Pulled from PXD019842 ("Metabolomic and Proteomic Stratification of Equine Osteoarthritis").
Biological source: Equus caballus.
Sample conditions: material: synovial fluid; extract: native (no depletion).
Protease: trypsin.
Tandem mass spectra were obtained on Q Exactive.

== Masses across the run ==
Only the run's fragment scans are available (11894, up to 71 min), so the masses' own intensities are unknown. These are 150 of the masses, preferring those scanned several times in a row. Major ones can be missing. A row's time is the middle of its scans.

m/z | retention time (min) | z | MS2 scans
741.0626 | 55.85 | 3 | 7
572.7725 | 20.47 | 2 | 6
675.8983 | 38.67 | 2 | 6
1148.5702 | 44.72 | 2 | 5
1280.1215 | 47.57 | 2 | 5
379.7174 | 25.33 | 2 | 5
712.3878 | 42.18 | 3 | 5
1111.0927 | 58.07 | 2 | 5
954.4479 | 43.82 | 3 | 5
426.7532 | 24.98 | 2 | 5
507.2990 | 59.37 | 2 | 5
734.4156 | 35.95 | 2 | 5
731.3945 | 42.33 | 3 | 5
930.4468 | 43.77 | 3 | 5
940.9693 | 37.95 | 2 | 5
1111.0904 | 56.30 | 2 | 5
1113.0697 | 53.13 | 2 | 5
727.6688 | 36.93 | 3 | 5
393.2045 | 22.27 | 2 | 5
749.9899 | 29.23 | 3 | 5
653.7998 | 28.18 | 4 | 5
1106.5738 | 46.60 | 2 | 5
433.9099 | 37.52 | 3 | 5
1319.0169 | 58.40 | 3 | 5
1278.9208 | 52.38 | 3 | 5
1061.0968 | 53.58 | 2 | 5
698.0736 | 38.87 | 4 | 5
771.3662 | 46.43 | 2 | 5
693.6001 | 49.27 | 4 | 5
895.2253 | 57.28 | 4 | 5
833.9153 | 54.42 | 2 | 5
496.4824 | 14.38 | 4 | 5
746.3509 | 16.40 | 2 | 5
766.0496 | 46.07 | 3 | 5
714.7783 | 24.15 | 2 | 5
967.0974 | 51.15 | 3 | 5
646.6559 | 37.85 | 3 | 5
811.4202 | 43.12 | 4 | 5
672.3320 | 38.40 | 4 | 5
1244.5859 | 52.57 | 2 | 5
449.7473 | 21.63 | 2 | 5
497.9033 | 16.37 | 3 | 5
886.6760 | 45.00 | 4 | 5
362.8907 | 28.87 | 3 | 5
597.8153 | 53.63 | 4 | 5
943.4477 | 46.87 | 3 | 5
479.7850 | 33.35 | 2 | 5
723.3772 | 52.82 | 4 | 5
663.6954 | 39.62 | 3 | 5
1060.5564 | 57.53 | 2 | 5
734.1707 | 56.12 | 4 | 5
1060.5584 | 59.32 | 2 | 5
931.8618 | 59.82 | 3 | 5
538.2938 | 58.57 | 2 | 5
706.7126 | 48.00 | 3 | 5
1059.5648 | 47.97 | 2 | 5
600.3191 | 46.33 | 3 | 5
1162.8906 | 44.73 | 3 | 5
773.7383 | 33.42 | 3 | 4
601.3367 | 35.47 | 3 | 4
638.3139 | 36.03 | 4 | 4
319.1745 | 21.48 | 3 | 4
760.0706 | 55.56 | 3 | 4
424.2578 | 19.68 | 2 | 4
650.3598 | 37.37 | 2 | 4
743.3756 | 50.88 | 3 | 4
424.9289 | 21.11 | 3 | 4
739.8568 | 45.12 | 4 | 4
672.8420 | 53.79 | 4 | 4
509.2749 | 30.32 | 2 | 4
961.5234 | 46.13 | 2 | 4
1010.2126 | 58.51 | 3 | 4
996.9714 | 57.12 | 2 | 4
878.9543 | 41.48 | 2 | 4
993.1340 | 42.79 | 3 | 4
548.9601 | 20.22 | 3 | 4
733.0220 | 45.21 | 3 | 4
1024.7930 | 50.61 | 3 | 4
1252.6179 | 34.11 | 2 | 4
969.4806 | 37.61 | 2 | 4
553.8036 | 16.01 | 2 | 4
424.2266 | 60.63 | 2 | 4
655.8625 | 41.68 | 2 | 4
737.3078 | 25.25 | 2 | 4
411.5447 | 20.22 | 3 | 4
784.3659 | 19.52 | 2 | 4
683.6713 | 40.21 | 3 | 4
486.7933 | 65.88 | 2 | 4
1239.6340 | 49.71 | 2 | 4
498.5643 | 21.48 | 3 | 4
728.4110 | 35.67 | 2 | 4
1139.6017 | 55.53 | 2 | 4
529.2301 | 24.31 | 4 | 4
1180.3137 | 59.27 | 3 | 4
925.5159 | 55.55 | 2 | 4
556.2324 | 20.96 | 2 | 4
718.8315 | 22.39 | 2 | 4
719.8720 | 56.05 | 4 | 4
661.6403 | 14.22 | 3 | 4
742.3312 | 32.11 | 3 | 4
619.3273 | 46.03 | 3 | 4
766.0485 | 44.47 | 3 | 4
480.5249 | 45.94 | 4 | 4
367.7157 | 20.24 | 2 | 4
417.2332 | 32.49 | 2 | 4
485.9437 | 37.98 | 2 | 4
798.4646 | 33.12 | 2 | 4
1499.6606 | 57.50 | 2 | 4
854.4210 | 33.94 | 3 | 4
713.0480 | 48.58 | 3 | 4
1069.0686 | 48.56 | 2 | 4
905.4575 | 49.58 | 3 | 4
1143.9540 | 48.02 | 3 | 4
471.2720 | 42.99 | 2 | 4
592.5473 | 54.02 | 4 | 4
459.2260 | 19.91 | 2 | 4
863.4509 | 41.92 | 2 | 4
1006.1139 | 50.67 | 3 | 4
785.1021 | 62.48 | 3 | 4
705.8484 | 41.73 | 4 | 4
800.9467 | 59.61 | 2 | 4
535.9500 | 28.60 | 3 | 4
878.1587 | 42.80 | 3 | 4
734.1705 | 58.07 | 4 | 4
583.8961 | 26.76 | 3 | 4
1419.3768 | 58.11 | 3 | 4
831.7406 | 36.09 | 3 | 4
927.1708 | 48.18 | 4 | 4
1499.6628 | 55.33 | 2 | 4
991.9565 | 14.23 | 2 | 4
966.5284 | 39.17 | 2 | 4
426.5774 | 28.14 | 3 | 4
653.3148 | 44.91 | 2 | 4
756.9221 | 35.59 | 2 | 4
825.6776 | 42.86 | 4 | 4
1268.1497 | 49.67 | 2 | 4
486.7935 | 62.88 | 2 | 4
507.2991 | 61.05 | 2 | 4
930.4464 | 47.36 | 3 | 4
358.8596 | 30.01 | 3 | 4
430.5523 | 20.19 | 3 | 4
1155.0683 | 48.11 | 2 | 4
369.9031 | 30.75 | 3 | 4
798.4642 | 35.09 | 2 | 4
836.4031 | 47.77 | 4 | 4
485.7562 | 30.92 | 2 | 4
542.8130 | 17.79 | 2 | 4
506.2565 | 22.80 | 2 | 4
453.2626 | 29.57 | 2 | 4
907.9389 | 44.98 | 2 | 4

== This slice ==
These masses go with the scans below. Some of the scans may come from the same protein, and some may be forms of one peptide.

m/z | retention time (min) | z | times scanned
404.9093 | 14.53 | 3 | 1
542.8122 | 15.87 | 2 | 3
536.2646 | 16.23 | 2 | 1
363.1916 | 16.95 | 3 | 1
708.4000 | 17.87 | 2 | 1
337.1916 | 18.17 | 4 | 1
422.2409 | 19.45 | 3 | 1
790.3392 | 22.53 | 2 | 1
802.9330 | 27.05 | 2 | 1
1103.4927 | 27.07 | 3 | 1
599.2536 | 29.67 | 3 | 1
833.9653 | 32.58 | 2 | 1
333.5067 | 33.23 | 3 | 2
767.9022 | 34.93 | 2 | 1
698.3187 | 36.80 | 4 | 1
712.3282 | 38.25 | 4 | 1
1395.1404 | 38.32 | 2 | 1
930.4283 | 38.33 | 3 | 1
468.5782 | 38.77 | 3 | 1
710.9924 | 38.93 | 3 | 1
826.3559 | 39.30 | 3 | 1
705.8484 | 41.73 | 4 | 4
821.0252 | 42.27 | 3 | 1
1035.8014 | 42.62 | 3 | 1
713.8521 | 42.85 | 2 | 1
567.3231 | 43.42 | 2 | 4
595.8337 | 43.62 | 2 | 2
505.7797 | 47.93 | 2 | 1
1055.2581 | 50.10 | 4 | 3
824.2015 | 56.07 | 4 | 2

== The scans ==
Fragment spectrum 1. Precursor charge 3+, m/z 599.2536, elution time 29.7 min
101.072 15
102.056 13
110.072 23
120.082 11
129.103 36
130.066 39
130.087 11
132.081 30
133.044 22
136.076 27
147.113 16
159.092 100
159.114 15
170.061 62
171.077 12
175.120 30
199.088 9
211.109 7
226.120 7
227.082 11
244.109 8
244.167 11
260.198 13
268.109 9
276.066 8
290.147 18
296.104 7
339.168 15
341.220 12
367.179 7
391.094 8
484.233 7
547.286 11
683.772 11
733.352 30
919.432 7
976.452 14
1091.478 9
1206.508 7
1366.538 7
Peak assignments: immonium E at 102.056, immonium C(cam) at 133.044, immonium W at 159.092, y1 at 175.120, b2 at 244.109, y2 at 290.147, y6++ at 367.179, internal C(cam)DD at 391.094, y4 at 547.286, y11++ at 683.772, y6 at 733.352, y7 at 919.432, y8 at 976.452, y9 at 1091.478, y10 at 1206.508, y11 at 1366.538
Candidate peptides:
#1 WGSVC(cam)DDGWGEKEDR | confident, 99%

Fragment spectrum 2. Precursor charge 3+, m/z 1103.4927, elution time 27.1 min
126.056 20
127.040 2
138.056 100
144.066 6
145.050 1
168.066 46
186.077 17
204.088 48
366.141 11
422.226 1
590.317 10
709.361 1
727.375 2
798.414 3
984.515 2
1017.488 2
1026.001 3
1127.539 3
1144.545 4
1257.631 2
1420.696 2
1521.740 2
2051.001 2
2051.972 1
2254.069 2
Peak assignments: ox HexNAc fragment at 138.056, ox HexNAc fragment at 144.066, ox HexNAc-2H2O at 168.066, ox HexNAc-H2O at 186.077, ox HexNAc at 204.088, ox HexHexNAc at 366.141, y4 at 422.226, y6 at 590.317, y7-H2O at 709.361, y7 at 727.375, y8 at 798.414, y10 at 984.515, Y0++ at 1026.001, Y1++ at 1127.539, y11 at 1144.545, y12 at 1257.631, y13 at 1420.696, y14 at 1521.740, Y0 at 2051.001, Y1 at 2254.069
Candidate peptides:
#1 SSLNQTYIC(cam)SVAHPASSTK, glycosylated (about 1257 Da of glycan, composition uncertain) | fairly confident, 90%

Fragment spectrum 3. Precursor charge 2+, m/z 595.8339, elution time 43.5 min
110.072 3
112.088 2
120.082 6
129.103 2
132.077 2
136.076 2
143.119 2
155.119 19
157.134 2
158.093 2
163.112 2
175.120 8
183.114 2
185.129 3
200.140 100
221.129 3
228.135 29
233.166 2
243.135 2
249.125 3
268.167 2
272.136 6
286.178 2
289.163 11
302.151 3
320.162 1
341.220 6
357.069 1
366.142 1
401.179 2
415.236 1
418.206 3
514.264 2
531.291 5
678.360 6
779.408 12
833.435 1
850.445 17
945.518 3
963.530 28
Peak assignments: immonium R-NH3 at 112.088, immonium F at 120.082, internal LA-CO at 157.134, y1-NH3 at 158.093, y1 at 175.120, internal LA at 185.129, a2 at 200.140, internal TF-CO at 221.129, b2 at 228.135, internal LE at 243.135, internal TF at 249.125, internal LAT-H2O at 268.167, y2-NH3 at 272.136, internal LAT at 286.178, y2 at 289.163, internal ATF-H2O at 302.151, internal ATF at 320.162, b3 at 341.220, y3-NH3 at 401.179, y3 at 418.206, y4-NH3 at 514.264, y4 at 531.291, y5 at 678.360, y6 at 779.408, y7 at 850.445, y8-H2O at 945.518, y8 at 963.530
Candidate peptides:
#1 (cam)-GILATFLENR | leaning, 70%

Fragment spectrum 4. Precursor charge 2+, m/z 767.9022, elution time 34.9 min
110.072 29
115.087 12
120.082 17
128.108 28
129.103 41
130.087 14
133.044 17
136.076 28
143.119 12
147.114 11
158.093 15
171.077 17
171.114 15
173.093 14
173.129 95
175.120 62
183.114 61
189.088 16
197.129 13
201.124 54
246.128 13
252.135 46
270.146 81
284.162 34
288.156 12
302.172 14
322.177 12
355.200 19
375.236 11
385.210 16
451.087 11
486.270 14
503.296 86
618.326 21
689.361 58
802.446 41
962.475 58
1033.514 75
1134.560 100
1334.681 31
Peak assignments: immonium C(cam) at 133.044, y1-NH3 at 158.093, internal TS-H2O at 171.077, internal TA at 173.093, a2 at 173.129, y1 at 175.120, b2-H2O at 183.114, internal TS at 189.088, b2 at 201.124, b3-H2O at 270.146, internal TSL-H2O at 284.162, b3 at 288.156, internal TSL at 302.172, y3 at 375.236, y4-NH3 at 486.270, y4 at 503.296, y5 at 618.326, y6 at 689.361, y7 at 802.446, y8 at 962.475, y9 at 1033.514, y10 at 1134.560, y12 at 1334.681
Candidate peptides:
#1 VTSLTAC(cam)LADQSLR | confident, 99%

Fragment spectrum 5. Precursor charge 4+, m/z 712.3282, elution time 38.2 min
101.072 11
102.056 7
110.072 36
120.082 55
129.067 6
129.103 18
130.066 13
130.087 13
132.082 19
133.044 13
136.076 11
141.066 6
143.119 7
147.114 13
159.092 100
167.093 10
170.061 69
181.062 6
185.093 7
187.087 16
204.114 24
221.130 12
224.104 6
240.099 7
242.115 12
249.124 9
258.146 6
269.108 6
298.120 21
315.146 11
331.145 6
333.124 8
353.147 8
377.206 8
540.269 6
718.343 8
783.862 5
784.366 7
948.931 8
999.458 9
Peak assignments: immonium Q at 101.072, immonium E at 102.056, immonium H at 110.072, immonium F at 120.082, y1-H2O at 129.103, y1-NH3 at 130.087, immonium C(cam) at 133.044, immonium Y at 136.076, y1 at 147.114, immonium W at 159.092, internal TF-CO at 221.130, internal TF at 249.124, y2-H2O at 258.146, internal MH at 269.108, b2-NH3 at 298.120, b2 at 315.146, internal C(cam)AV at 331.145, internal TC(cam)A at 333.124, y3 at 377.206, y4 at 540.269, y11++ at 718.343, y12++ at 783.862, y12++ 13C at 784.366, y15++ at 948.931, y16++ at 999.458
Candidate peptides:
#1 WQQGTTFTC(cam)AVMHEALHNH(cam)YTEK | doubtful, 10%
#2 WQQGTTFTC(cam)AVMHEALH(cam)NHYTEK | doubtful, 10%
#3 WQQGTTFTC(cam)AVMH(cam)EALHNHYTEK | doubtful, 10%

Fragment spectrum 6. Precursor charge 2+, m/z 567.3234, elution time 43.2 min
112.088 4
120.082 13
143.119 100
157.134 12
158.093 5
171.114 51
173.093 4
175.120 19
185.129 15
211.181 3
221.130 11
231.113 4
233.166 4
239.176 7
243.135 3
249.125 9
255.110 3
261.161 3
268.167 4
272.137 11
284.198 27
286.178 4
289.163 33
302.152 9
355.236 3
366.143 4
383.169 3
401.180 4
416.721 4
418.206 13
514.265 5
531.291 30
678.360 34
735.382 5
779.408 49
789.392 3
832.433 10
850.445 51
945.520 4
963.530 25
Peak assignments: immonium R-NH3 at 112.088, immonium F at 120.082, a2 at 143.119, internal LA-CO at 157.134, y1-NH3 at 158.093, b2 at 171.114, internal AT at 173.093, y1 at 175.120, internal LA at 185.129, internal TF-CO at 221.130, internal TF-H2O at 231.113, internal FL-CO at 233.166, internal LE at 243.135, internal TF at 249.125, internal FL at 261.161, internal LAT-H2O at 268.167, y2-NH3 at 272.137, b3 at 284.198, internal LAT at 286.178, y2 at 289.163, b4 at 355.236, y3-NH3 at 401.180, y7-H2O++ at 416.721, y3 at 418.206, y4-NH3 at 514.265, y4 at 531.291, y5 at 678.360, y6 at 779.408, y7-H2O at 832.433, y7 at 850.445, y8-H2O at 945.520, y8 at 963.530
Candidate peptides:
#1 GILATFLENR | confident, 99%

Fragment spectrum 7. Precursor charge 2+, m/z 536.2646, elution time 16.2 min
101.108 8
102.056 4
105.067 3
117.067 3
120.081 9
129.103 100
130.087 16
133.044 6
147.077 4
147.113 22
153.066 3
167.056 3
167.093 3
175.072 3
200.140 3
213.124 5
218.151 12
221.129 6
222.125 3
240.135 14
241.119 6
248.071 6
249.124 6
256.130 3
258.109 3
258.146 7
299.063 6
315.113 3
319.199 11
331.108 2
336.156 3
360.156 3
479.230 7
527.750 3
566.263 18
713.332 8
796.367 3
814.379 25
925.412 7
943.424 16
Peak assignments: a1 at 101.108, immonium E at 102.056, immonium F at 120.081, y1-H2O at 129.103, y1-NH3 at 130.087, immonium C(cam) at 133.044, y1 at 147.113, y2-H2O at 200.140, y2 at 218.151, internal TF-CO at 221.129, b2-H2O at 240.135, b2-NH3 at 241.119, internal SC(cam) at 248.071, internal TF at 249.124, b2 at 258.146, y3 at 319.199, internal TFS at 336.156, y4 at 479.230, p-NH3++ at 527.750, y5 at 566.263, y6 at 713.332, y7-H2O at 796.367, y7 at 814.379, b8 at 925.412, y8 at 943.424
Candidate peptides:
#1 KETFSC(cam)TAK | confident, 99%

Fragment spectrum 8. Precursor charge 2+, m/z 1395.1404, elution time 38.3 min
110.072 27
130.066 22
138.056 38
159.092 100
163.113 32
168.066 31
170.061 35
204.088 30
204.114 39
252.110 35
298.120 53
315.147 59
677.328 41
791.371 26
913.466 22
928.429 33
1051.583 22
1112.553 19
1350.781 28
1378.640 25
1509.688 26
Peak assignments: immonium H at 110.072, immonium W at 159.092, internal HN at 252.110, b2-NH3 at 298.120, b2 at 315.147, y5 at 677.328, y6 at 791.371, y7 at 928.429, y9 at 1112.553, y12 at 1509.688
Candidate peptides:
#1 WQQGTTFTC(cam)AVMHEALHNHYTEK | fairly confident, 90%

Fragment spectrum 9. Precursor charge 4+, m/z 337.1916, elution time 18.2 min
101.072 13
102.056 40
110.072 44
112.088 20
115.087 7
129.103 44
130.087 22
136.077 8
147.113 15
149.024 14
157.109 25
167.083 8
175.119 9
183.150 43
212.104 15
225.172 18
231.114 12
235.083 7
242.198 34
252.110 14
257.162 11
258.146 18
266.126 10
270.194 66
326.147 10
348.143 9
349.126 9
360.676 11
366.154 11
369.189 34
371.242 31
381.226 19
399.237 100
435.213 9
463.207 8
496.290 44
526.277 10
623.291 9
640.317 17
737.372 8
Peak assignments: immonium Q at 101.072, immonium E at 102.056, immonium H at 110.072, immonium R-NH3 at 112.088, y1-H2O at 129.103, y1-NH3 at 130.087, y1 at 147.113, internal PN at 212.104, a2 at 242.198, internal NH at 252.110, y2-H2O at 257.162, y2-NH3 at 258.146, internal HQ at 266.126, b2 at 270.194, internal PNN at 326.147, y6-NH3++ at 360.676, internal NNH at 366.154, y6++ at 369.189, a3 at 371.242, b3-H2O at 381.226, b3 at 399.237, internal PNNH at 463.207, b4 at 496.290, y4 at 526.277, y5-NH3 at 623.291, y5 at 640.317, y6 at 737.372
Candidate peptides:
#1 RIEPIPNNHQK | confident, 99%

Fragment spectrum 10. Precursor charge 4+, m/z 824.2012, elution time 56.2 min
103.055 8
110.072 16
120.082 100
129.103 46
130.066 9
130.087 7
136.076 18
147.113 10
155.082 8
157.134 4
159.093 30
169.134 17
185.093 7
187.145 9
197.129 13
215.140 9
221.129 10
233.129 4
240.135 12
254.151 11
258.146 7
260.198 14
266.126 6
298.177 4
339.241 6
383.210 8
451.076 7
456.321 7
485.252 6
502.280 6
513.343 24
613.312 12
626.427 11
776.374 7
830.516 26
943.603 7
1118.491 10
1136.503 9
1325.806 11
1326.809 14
Peak assignments: immonium H at 110.072, immonium F at 120.082, y1-H2O at 129.103, y1-NH3 at 130.087, immonium Y at 136.076, y1 at 147.113, internal GP at 155.082, a2 at 157.134, immonium W at 159.093, internal PV-CO at 169.134, internal TI-CO at 187.145, internal PV at 197.129, internal TI at 215.140, internal EK-H2O at 240.135, internal GPV at 254.151, internal EK at 258.146, y2 at 260.198, internal HQ at 266.126, internal PVW at 383.210, y4 at 456.321, b4 at 485.252, y5 at 513.343, b5 at 613.312, y6 at 626.427, b6 at 776.374, y8 at 830.516, y9 at 943.603, b10-H2O at 1118.491, b10 at 1136.503, y12 at 1325.806, y12 13C at 1326.809
Candidate peptides:
#1 ALYHQYTDGSFTTILEKPVWLGFLGPVIK | fairly confident, 90%

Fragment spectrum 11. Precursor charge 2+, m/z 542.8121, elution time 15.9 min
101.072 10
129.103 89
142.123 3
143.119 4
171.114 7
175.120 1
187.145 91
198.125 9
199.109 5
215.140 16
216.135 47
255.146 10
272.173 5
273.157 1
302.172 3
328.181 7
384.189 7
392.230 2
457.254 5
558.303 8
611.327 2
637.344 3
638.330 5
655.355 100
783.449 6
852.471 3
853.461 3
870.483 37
Peak assignments: immonium Q at 101.072, internal PT-CO at 171.114, y1 at 175.120, a2 at 187.145, internal SK-H2O at 198.125, internal PT at 199.109, b2 at 215.140, internal SK at 216.135, y2-NH3 at 255.146, y2 at 272.173, b3 at 302.172, y6++ at 328.181, internal PTGQ at 384.189, y7++ at 392.230, y4 at 457.254, y5 at 558.303, y6-H2O at 637.344, y6-NH3 at 638.330, y6 at 655.355, y7 at 783.449, y8-H2O at 852.471, y8-NH3 at 853.461, y8 at 870.483
Candidate peptides:
#1 TISKPTGQPR | confident, 99%

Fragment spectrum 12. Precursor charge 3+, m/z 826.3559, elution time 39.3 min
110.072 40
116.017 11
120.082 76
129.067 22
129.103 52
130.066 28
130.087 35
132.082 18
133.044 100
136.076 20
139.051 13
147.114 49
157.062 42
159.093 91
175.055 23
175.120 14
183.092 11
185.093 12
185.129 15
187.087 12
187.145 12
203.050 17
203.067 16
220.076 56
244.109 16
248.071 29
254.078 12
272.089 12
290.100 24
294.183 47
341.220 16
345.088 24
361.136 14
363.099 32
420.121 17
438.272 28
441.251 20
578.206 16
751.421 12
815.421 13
Peak assignments: immonium H at 110.072, immonium F at 120.082, internal GA at 129.067, y1-H2O at 129.103, y1-NH3 at 130.087, a1 at 133.044, y1 at 147.114, immonium W at 159.093, internal SD at 203.067, a2 at 220.076, internal GW at 244.109, b2 at 248.071, internal SSD-H2O at 272.089, internal SSD at 290.100, y2 at 294.183, b3-H2O at 345.088, internal SSDA at 361.136, b3 at 363.099, b4 at 420.121, y3 at 441.251, y7-CH4SO at 751.421, y7 at 815.421
Candidate peptides:
#1 C(cam)SDGWSSDATTLDEHGAM(ox)VFFK | fairly confident, 90%

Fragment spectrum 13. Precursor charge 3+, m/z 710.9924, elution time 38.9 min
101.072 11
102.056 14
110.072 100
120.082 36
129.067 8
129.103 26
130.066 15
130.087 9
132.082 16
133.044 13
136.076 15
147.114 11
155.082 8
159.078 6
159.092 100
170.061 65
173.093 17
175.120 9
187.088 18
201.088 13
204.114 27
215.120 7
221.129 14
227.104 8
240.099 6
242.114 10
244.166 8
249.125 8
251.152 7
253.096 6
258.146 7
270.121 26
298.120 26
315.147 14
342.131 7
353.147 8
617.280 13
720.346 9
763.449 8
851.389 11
Relative to scan 8, the neutral mass is about 658.31 Da lighter. Recurring here: that scan's b2. Shifted by that mass: that scan's y7 to 270.121 (y2 here), y12 to 851.389 (y7 here).
Peak assignments: immonium Q at 101.072, immonium E at 102.056, immonium H at 110.072, immonium F at 120.082, immonium C(cam) at 133.044, immonium W at 159.092, internal EA-CO at 173.093, internal EA at 201.088, internal TF-CO at 221.129, internal TF at 249.125, internal LH at 251.152, y2-NH3 at 253.096, y2 at 270.121, b2-NH3 at 298.120, b2 at 315.147, y6 at 720.346, y7 at 851.389
Candidate peptides:
#1 WQQGTTFTC(cam)AVMHEALHN | tentative, 60%

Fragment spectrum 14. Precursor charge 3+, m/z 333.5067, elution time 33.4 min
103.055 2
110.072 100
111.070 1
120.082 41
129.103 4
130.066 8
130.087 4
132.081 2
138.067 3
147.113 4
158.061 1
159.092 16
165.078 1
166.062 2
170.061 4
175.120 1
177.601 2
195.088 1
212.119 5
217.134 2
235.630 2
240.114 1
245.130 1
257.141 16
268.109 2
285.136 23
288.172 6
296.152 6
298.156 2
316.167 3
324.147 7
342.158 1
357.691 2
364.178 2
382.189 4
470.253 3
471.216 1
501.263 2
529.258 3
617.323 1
Peak assignments: immonium H at 110.072, immonium F at 120.082, y1-H2O at 129.103, y1-NH3 at 130.087, y1 at 147.113, immonium W at 159.092, internal FP-CO at 217.134, y3++ at 235.630, internal FP at 245.130, a2 at 257.141, b2 at 285.136, internal HW-CO at 296.152, y2-NH3 at 316.167, internal HW at 324.147, y5++ at 357.691, b3-H2O at 364.178, b3 at 382.189, y3 at 470.253, internal FHW at 471.216, a4 at 501.263, b4 at 529.258, y4 at 617.323
Candidate peptides:
#1 HFPFHWK | fairly confident, 95%

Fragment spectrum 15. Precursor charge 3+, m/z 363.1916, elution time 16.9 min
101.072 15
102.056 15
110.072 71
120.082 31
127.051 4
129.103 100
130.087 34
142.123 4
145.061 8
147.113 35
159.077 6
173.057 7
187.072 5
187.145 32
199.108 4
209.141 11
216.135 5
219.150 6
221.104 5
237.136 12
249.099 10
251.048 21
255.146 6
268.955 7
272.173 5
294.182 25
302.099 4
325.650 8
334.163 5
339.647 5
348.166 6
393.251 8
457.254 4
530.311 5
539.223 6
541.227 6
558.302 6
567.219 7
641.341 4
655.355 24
Peak assignments: immonium Q at 101.072, immonium E at 102.056, immonium H at 110.072, immonium F at 120.082, y1-H2O at 129.103, y1-NH3 at 130.087, internal DG-CO at 145.061, y1 at 147.113, internal GE-CO at 159.077, internal DG at 173.057, internal GE at 187.072, internal HV-CO at 209.141, a2 at 216.135, internal HV at 237.136, y2 at 294.182, internal DGE at 302.099, b6-NH3++ at 339.647, y3 at 393.251, y4 at 530.311, b5-NH3 at 541.227, y5-NH3 at 641.341
Candidate peptides:
#1 KDGEQHVFK | confident, 99%

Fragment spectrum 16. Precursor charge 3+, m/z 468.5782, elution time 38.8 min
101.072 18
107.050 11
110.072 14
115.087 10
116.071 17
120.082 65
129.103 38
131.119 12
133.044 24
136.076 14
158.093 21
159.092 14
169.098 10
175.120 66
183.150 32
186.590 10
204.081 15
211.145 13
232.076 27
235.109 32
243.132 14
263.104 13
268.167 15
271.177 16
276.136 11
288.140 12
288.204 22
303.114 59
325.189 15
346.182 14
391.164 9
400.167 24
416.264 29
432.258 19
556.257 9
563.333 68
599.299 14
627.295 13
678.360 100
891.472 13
Peak assignments: immonium Q at 101.072, immonium F at 120.082, a1 at 133.044, y1-NH3 at 158.093, internal AP at 169.098, y1 at 175.120, internal PL-CO at 183.150, a2 at 204.081, internal PL at 211.145, b2 at 232.076, internal DF-CO at 235.109, internal DF at 263.104, internal PLG at 268.167, y2-NH3 at 271.177, internal FQ at 276.136, y2 at 288.204, b3 at 303.114, internal PLGG at 325.189, internal DFQ at 391.164, b4 at 400.167, y3 at 416.264, y4 at 563.333, a7 at 599.299, b7 at 627.295, y5 at 678.360, y8 at 891.472
Candidate peptides:
#1 C(cam)AAPLGGVDFQLR | confident, 99%

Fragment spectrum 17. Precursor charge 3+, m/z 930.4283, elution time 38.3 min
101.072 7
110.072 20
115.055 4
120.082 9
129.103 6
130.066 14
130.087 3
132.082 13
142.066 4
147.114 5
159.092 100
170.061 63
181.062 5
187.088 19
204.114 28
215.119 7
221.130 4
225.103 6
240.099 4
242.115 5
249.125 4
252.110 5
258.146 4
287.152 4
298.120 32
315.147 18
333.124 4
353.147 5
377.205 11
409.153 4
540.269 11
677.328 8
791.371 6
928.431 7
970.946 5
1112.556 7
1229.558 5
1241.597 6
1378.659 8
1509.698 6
Same neutral mass as scan 8, at another charge and at about the same time. Recurring here: scan 8's b2, y5, y6, y7, y9 and y12.
Peak assignments: immonium Q at 101.072, immonium H at 110.072, immonium F at 120.082, y1-H2O at 129.103, y1-NH3 at 130.087, y1 at 147.114, immonium W at 159.092, internal TF-CO at 221.130, internal TF at 249.125, internal HN at 252.110, y2-H2O at 258.146, a2 at 287.152, b2-NH3 at 298.120, b2 at 315.147, internal TC(cam)A at 333.124, y3 at 377.205, internal FTC(cam) at 409.153, y4 at 540.269, y5 at 677.328, y6 at 791.371, y7 at 928.431, y16++ at 970.946, y9 at 1112.556, y21-NH3++ at 1229.558, y10 at 1241.597, y11 at 1378.659, y12 at 1509.698
Candidate peptides:
#1 WQQGTTFTC(cam)AVMHEALHNHYTEK | confident, 99%

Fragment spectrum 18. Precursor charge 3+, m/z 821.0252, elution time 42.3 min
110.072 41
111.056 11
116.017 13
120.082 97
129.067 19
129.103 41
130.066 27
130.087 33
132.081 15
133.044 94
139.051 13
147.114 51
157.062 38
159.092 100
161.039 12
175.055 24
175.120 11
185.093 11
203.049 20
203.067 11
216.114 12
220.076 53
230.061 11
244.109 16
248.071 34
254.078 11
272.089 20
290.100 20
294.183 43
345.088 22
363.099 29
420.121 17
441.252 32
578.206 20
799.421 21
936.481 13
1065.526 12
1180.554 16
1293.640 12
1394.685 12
Relative to scan 12, the neutral mass is about 15.99 Da lighter. Shared peaks include scan 12's b2, b3, b4, y1, y2 and y3. Shifted by that mass: scan 12's y7 to 799.421.
Peak assignments: immonium H at 110.072, immonium F at 120.082, internal GA at 129.067, y1-H2O at 129.103, y1-NH3 at 130.087, a1 at 133.044, y1 at 147.114, immonium W at 159.092, internal SD at 203.067, internal GW-CO at 216.114, a2 at 220.076, b2-H2O at 230.061, internal GW at 244.109, b2 at 248.071, internal SSD-H2O at 272.089, internal SSD at 290.100, y2 at 294.183, b3-H2O at 345.088, b3 at 363.099, b4 at 420.121, y3 at 441.252, y7 at 799.421, y8 at 936.481, y9 at 1065.526, y10 at 1180.554, y11 at 1293.640, y12 at 1394.685
Candidate peptides:
#1 C(cam)SDGWSSDATTLDEHGAMVFFK | confident, 99%

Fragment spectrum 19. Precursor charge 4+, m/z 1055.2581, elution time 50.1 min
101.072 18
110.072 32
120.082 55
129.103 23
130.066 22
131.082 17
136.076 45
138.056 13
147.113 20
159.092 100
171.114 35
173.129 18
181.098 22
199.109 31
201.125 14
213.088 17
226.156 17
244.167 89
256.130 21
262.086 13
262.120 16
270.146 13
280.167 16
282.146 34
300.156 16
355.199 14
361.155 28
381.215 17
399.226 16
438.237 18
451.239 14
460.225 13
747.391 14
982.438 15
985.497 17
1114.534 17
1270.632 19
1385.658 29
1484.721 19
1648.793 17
Peak assignments: nothing assigned
Candidate peptides: none found

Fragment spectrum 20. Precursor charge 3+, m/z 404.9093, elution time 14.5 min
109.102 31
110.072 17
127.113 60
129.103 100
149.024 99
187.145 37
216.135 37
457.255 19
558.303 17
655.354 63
Against scan 11, the neutral mass is about 128.10 Da heavier. Shared peaks include scan 11's y4, y5 and y6.
Peak assignments: y4 at 457.255, y5 at 558.303, y6 at 655.354
Candidate peptides:
#1 KTISKPTGQPR | fairly confident, 90%

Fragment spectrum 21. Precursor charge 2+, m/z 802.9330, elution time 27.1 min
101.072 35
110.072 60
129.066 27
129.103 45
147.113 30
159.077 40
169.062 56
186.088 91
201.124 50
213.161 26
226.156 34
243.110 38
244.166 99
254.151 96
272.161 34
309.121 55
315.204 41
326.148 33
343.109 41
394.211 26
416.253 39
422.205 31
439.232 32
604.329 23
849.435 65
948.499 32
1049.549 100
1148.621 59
Peak assignments: immonium Q at 101.072, y1-H2O at 129.103, y1 at 147.113, internal GT at 159.077, b2-NH3 at 169.062, b2 at 186.088, internal VT at 201.124, internal LV at 213.161, y2-H2O at 226.156, b3 at 243.110, y2 at 244.166, internal GTL-H2O at 254.151, internal GTL at 272.161, y3 at 315.204, b4-H2O at 326.148, y4 at 416.253, b5-H2O at 439.232, y6 at 604.329, y9 at 849.435, y10 at 948.499, y11 at 1049.549, y12 at 1148.621
Candidate peptides:
#1 GQGTLVTVSSASTTAPK | confident, 99%

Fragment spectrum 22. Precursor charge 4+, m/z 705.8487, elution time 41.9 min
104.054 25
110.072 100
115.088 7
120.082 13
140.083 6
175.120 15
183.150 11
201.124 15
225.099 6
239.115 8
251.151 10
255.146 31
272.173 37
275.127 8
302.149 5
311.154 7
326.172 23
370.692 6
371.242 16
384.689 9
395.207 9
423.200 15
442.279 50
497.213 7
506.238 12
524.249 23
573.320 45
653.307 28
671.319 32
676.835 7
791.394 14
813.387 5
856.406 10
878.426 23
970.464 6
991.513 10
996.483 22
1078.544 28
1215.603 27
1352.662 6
Peak assignments: immonium M at 104.054, immonium H at 110.072, immonium F at 120.082, y1 at 175.120, internal LS at 201.124, internal HS at 225.099, internal HT at 239.115, internal IH at 251.151, y2-NH3 at 255.146, y2 at 272.173, internal HH at 275.127, internal PLD at 326.172, y3 at 371.242, b7++ at 384.689, a4 at 395.207, b4 at 423.200, y4 at 442.279, b5-H2O at 506.238, b5 at 524.249, y5 at 573.320, b6-H2O at 653.307, b6 at 671.319, y12++ at 676.835, y7 at 791.394, y16++ at 856.406, y8 at 878.426, y18++ at 970.464, y9 at 991.513, b9 at 996.483, y10 at 1078.544, y11 at 1215.603, y12 at 1352.662
Candidate peptides:
#1 GDIHTFPLDLSNSAHHSLSSMMAVPR | confident, 99%

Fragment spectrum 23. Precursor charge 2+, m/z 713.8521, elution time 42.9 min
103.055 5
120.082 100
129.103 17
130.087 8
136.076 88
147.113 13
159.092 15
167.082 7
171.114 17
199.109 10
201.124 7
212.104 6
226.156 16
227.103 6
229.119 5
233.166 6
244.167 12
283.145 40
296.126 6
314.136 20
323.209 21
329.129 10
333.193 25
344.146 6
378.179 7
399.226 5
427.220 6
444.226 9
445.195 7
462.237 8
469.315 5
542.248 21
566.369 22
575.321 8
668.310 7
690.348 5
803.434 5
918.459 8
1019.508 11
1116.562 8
Peak assignments: immonium F at 120.082, y1-H2O at 129.103, y1-NH3 at 130.087, immonium Y at 136.076, y1 at 147.113, immonium W at 159.092, internal PT-CO at 171.114, internal PT at 199.109, internal DI-CO at 201.124, internal DI at 229.119, a2 at 283.145, internal PTD-H2O at 296.126, internal PTD at 314.136, y2 at 333.193, internal DID at 344.146, internal PTDI at 427.220, y3-H2O at 444.226, internal TDID at 445.195, y3 at 462.237, internal PTDID at 542.248, y4 at 575.321, y5 at 690.348, y6 at 803.434, y7 at 918.459, y8 at 1019.508, y9 at 1116.562
Candidate peptides:
#1 FYPTDIDIEWK | confident, 99%

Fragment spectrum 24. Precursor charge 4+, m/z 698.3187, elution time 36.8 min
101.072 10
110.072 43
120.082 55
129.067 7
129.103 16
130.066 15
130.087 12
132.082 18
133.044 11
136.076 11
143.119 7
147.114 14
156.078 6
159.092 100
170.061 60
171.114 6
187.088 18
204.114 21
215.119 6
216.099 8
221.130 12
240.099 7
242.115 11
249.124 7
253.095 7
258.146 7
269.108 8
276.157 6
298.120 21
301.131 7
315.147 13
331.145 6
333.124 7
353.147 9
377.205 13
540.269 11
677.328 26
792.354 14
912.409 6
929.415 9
Against scan 8, the neutral mass is about 0.98 Da heavier. Shared peaks include that scan's b2 and y5. Moved by the same mass: scan 8's y6 to 792.354, y7 to 929.415.
Peak assignments: immonium Q at 101.072, immonium H at 110.072, immonium F at 120.082, y1-H2O at 129.103, y1-NH3 at 130.087, immonium C(cam) at 133.044, immonium Y at 136.076, internal AV-CO at 143.119, y1 at 147.114, immonium W at 159.092, internal AV at 171.114, internal TF-CO at 221.130, internal TF at 249.124, internal HN(deam) at 253.095, y2-H2O at 258.146, internal MH at 269.108, y2 at 276.157, b2-NH3 at 298.120, internal HY at 301.131, b2 at 315.147, internal C(cam)AV at 331.145, internal TC(cam)A at 333.124, y3 at 377.205, y4 at 540.269, y5 at 677.328, y6 at 792.354, y15-NH3++ at 912.409, y7 at 929.415
Candidate peptides:
#1 WQQGTTFTC(cam)AVMHEALHN(deam)HYTEK | fairly confident, 90%

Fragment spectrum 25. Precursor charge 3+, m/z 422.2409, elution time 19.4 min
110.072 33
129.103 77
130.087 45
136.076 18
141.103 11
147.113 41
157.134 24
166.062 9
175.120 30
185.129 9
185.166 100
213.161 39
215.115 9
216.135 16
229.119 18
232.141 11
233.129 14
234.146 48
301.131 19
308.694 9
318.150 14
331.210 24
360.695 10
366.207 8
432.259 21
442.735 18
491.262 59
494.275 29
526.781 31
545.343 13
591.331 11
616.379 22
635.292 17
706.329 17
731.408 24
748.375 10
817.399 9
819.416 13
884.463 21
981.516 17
Peak assignments: immonium H at 110.072, y1-H2O at 129.103, y1-NH3 at 130.087, y1 at 147.113, internal LA-CO at 157.134, internal LA at 185.129, a2 at 185.166, b2 at 213.161, y2-H2O at 216.135, y2 at 234.146, y7++ at 442.735, y8++ at 491.262, y9++ at 526.781, internal PHRDE at 635.292, internal PHRDEL at 748.375, y7 at 884.463, y8 at 981.516
Candidate peptides:
#1 VLAPHRDELSK | confident, 99%

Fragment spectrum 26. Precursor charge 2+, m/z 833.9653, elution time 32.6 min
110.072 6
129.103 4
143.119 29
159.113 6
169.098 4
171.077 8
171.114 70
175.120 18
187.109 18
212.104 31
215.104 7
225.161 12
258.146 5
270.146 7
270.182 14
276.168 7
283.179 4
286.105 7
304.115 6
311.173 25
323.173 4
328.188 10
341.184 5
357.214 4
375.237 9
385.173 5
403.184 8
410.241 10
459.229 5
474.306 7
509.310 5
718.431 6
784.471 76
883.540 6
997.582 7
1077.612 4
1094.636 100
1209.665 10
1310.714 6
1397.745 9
Peak assignments: a2 at 143.119, internal VS-CO at 159.113, internal VS-H2O at 169.098, b2 at 171.114, y1 at 175.120, internal VS at 187.109, internal PN at 212.104, internal AVS at 258.146, b3 at 270.182, y2 at 276.168, internal STD-H2O at 286.105, internal STD at 304.115, internal PNV at 311.173, b4 at 357.214, y3 at 375.237, internal VSTD at 403.184, internal VPNV at 410.241, y4 at 474.306, internal PNVVV at 509.310, y7 at 784.471, y8 at 883.540, y9 at 997.582, y10-NH3 at 1077.612, y10 at 1094.636, y11 at 1209.665, y12 at 1310.714, y13 at 1397.745
Candidate peptides:
#1 VAVSTDPNVPNVVVTR | confident, 99%

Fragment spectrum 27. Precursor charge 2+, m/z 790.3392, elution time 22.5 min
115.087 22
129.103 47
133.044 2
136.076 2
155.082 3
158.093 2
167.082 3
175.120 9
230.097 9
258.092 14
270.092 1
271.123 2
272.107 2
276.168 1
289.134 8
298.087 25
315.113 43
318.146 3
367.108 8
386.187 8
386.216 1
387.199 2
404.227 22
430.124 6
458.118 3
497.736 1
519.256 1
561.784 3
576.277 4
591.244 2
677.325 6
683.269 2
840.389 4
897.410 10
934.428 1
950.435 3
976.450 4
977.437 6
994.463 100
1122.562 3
Peak assignments: nothing assigned
Candidate peptides: no confident match

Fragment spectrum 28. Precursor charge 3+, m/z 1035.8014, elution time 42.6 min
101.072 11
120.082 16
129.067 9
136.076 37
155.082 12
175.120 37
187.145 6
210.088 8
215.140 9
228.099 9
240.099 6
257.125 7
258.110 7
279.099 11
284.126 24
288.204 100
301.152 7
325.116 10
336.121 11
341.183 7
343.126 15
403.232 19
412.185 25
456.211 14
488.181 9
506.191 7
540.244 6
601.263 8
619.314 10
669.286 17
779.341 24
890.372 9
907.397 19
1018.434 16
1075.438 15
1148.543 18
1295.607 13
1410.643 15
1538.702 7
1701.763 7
Peak assignments: immonium Q at 101.072, immonium F at 120.082, internal GA at 129.067, immonium Y at 136.076, internal PG at 155.082, y1 at 175.120, internal TI-CO at 187.145, internal TI at 215.140, internal EQ-H2O at 240.099, internal QQ at 257.125, internal EQ at 258.110, b2 at 279.099, internal PGE at 284.126, y2 at 288.204, y5-H2O++ at 301.152, b3 at 336.121, y3 at 403.232, internal PGEQ at 412.185, b5-H2O at 506.191, internal PGEQGA at 540.244, y5 at 619.314, y6 at 779.341, y7-NH3 at 890.372, y7 at 907.397, y8-NH3 at 1018.434, y9 at 1148.543, y10 at 1295.607, y11 at 1410.643, y12 at 1538.702, y13 at 1701.763
Candidate peptides:
#1 YDGSTIVPGEQGAEYQDFIQQC(cam)TDDIR | confident, 99%

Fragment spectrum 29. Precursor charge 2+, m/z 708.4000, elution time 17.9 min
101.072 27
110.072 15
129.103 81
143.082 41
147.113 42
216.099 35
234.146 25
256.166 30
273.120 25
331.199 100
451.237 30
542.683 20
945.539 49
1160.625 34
Peak assignments: immonium Q at 101.072, y1-H2O at 129.103, b2 at 143.082, y1 at 147.113, internal SQ at 216.099, y2 at 234.146, b3 at 256.166, internal SQG at 273.120, y3 at 331.199, y9 at 945.539, y11 at 1160.625
Candidate peptides:
#1 AAISQGVQTTKPSK | fairly confident, 90%

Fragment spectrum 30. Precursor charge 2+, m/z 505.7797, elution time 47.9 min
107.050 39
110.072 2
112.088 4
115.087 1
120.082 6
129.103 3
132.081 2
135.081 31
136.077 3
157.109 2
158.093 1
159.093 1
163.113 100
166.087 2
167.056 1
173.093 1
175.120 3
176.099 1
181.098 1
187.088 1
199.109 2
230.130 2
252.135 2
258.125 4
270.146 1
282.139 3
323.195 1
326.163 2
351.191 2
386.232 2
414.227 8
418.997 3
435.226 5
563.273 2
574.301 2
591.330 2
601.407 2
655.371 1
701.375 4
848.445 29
Peak assignments: nothing assigned
Candidate peptides: no confident match

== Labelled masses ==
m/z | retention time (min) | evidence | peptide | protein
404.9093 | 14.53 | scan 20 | KTISKPTGQPR | a variant or close relative of IGHM
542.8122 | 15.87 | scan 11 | TISKPTGQPR | IGHM
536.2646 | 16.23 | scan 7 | KETFSC(cam)TAK | Ig-like domain-containing protein (A0A9L0SDG9)
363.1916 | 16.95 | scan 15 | KDGEQHVFK | CFB
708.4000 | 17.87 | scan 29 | AAISQGVQTTKPSK | IGL
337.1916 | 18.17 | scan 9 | RIEPIPNNHQK | IGHM
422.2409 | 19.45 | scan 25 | VLAPHRDELSK | IGHM
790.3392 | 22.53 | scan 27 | no label | -
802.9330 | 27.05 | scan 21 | GQGTLVTVSSASTTAPK | IGHM
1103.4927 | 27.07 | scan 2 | SSLNQTYIC(cam)SVAHPASSTK, glycosylated (about 1257 Da of glycan, composition uncertain) | IGHM
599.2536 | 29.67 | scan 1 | WGSVC(cam)DDGWGEKEDR | CD5L
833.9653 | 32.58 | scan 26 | VAVSTDPNVPNVVVTR | ARHGDIA
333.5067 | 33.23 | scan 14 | HFPFHWK | hrg
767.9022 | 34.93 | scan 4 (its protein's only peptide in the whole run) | VTSLTAC(cam)LADQSLR | THY1 (rests on one peptide)
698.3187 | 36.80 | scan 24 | WQQGTTFTC(cam)AVMHEALHN(deam)HYTEK | IGHM
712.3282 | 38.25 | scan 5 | WQQGTTFTC(cam)AVMHEALHNH(cam)YTEK (only a guess) | IGHM, if the peptide is right
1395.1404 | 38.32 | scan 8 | WQQGTTFTC(cam)AVMHEALHNHYTEK | IGHM
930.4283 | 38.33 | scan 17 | WQQGTTFTC(cam)AVMHEALHNHYTEK | IGHM
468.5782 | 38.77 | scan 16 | C(cam)AAPLGGVDFQLR | A1BG
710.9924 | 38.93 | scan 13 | WQQGTTFTC(cam)AVMHEALHN (uncertain) | IGHM, if the peptide is right
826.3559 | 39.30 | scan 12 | C(cam)SDGWSSDATTLDEHGAM(ox)VFFK | HPX
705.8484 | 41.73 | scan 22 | GDIHTFPLDLSNSAHHSLSSMMAVPR | IGHM
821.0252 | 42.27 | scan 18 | C(cam)SDGWSSDATTLDEHGAMVFFK | HPX
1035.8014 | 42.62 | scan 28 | YDGSTIVPGEQGAEYQDFIQQC(cam)TDDIR | Coactosin-like protein (A0A9L0RRM0)
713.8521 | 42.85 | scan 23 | FYPTDIDIEWK | IGHM
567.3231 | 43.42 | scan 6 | GILATFLENR | SERPINA1
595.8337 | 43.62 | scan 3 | (cam)-GILATFLENR (uncertain) | SERPINA1, if the peptide is right
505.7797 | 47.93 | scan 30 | no label | -
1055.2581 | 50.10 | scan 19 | no label | -
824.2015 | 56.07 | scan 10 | ALYHQYTDGSFTTILEKPVWLGFLGPVIK | Ceruloplasmin (F6PQ46)

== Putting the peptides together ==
- Scans 2 and 22: 2 peptides of Immunoglobulin heavy constant mu (IGHM, H9GZQ9). These scans cover residues 177-221 of its 525 residues.
- Scans 8, 11, 17, 20, 21, 23, 24 and 25: 6 peptides of Immunoglobulin heavy constant mu (IGHM, A0A5F5PLA4) or of its close relatives. Scans 5 and 13 may belong here too.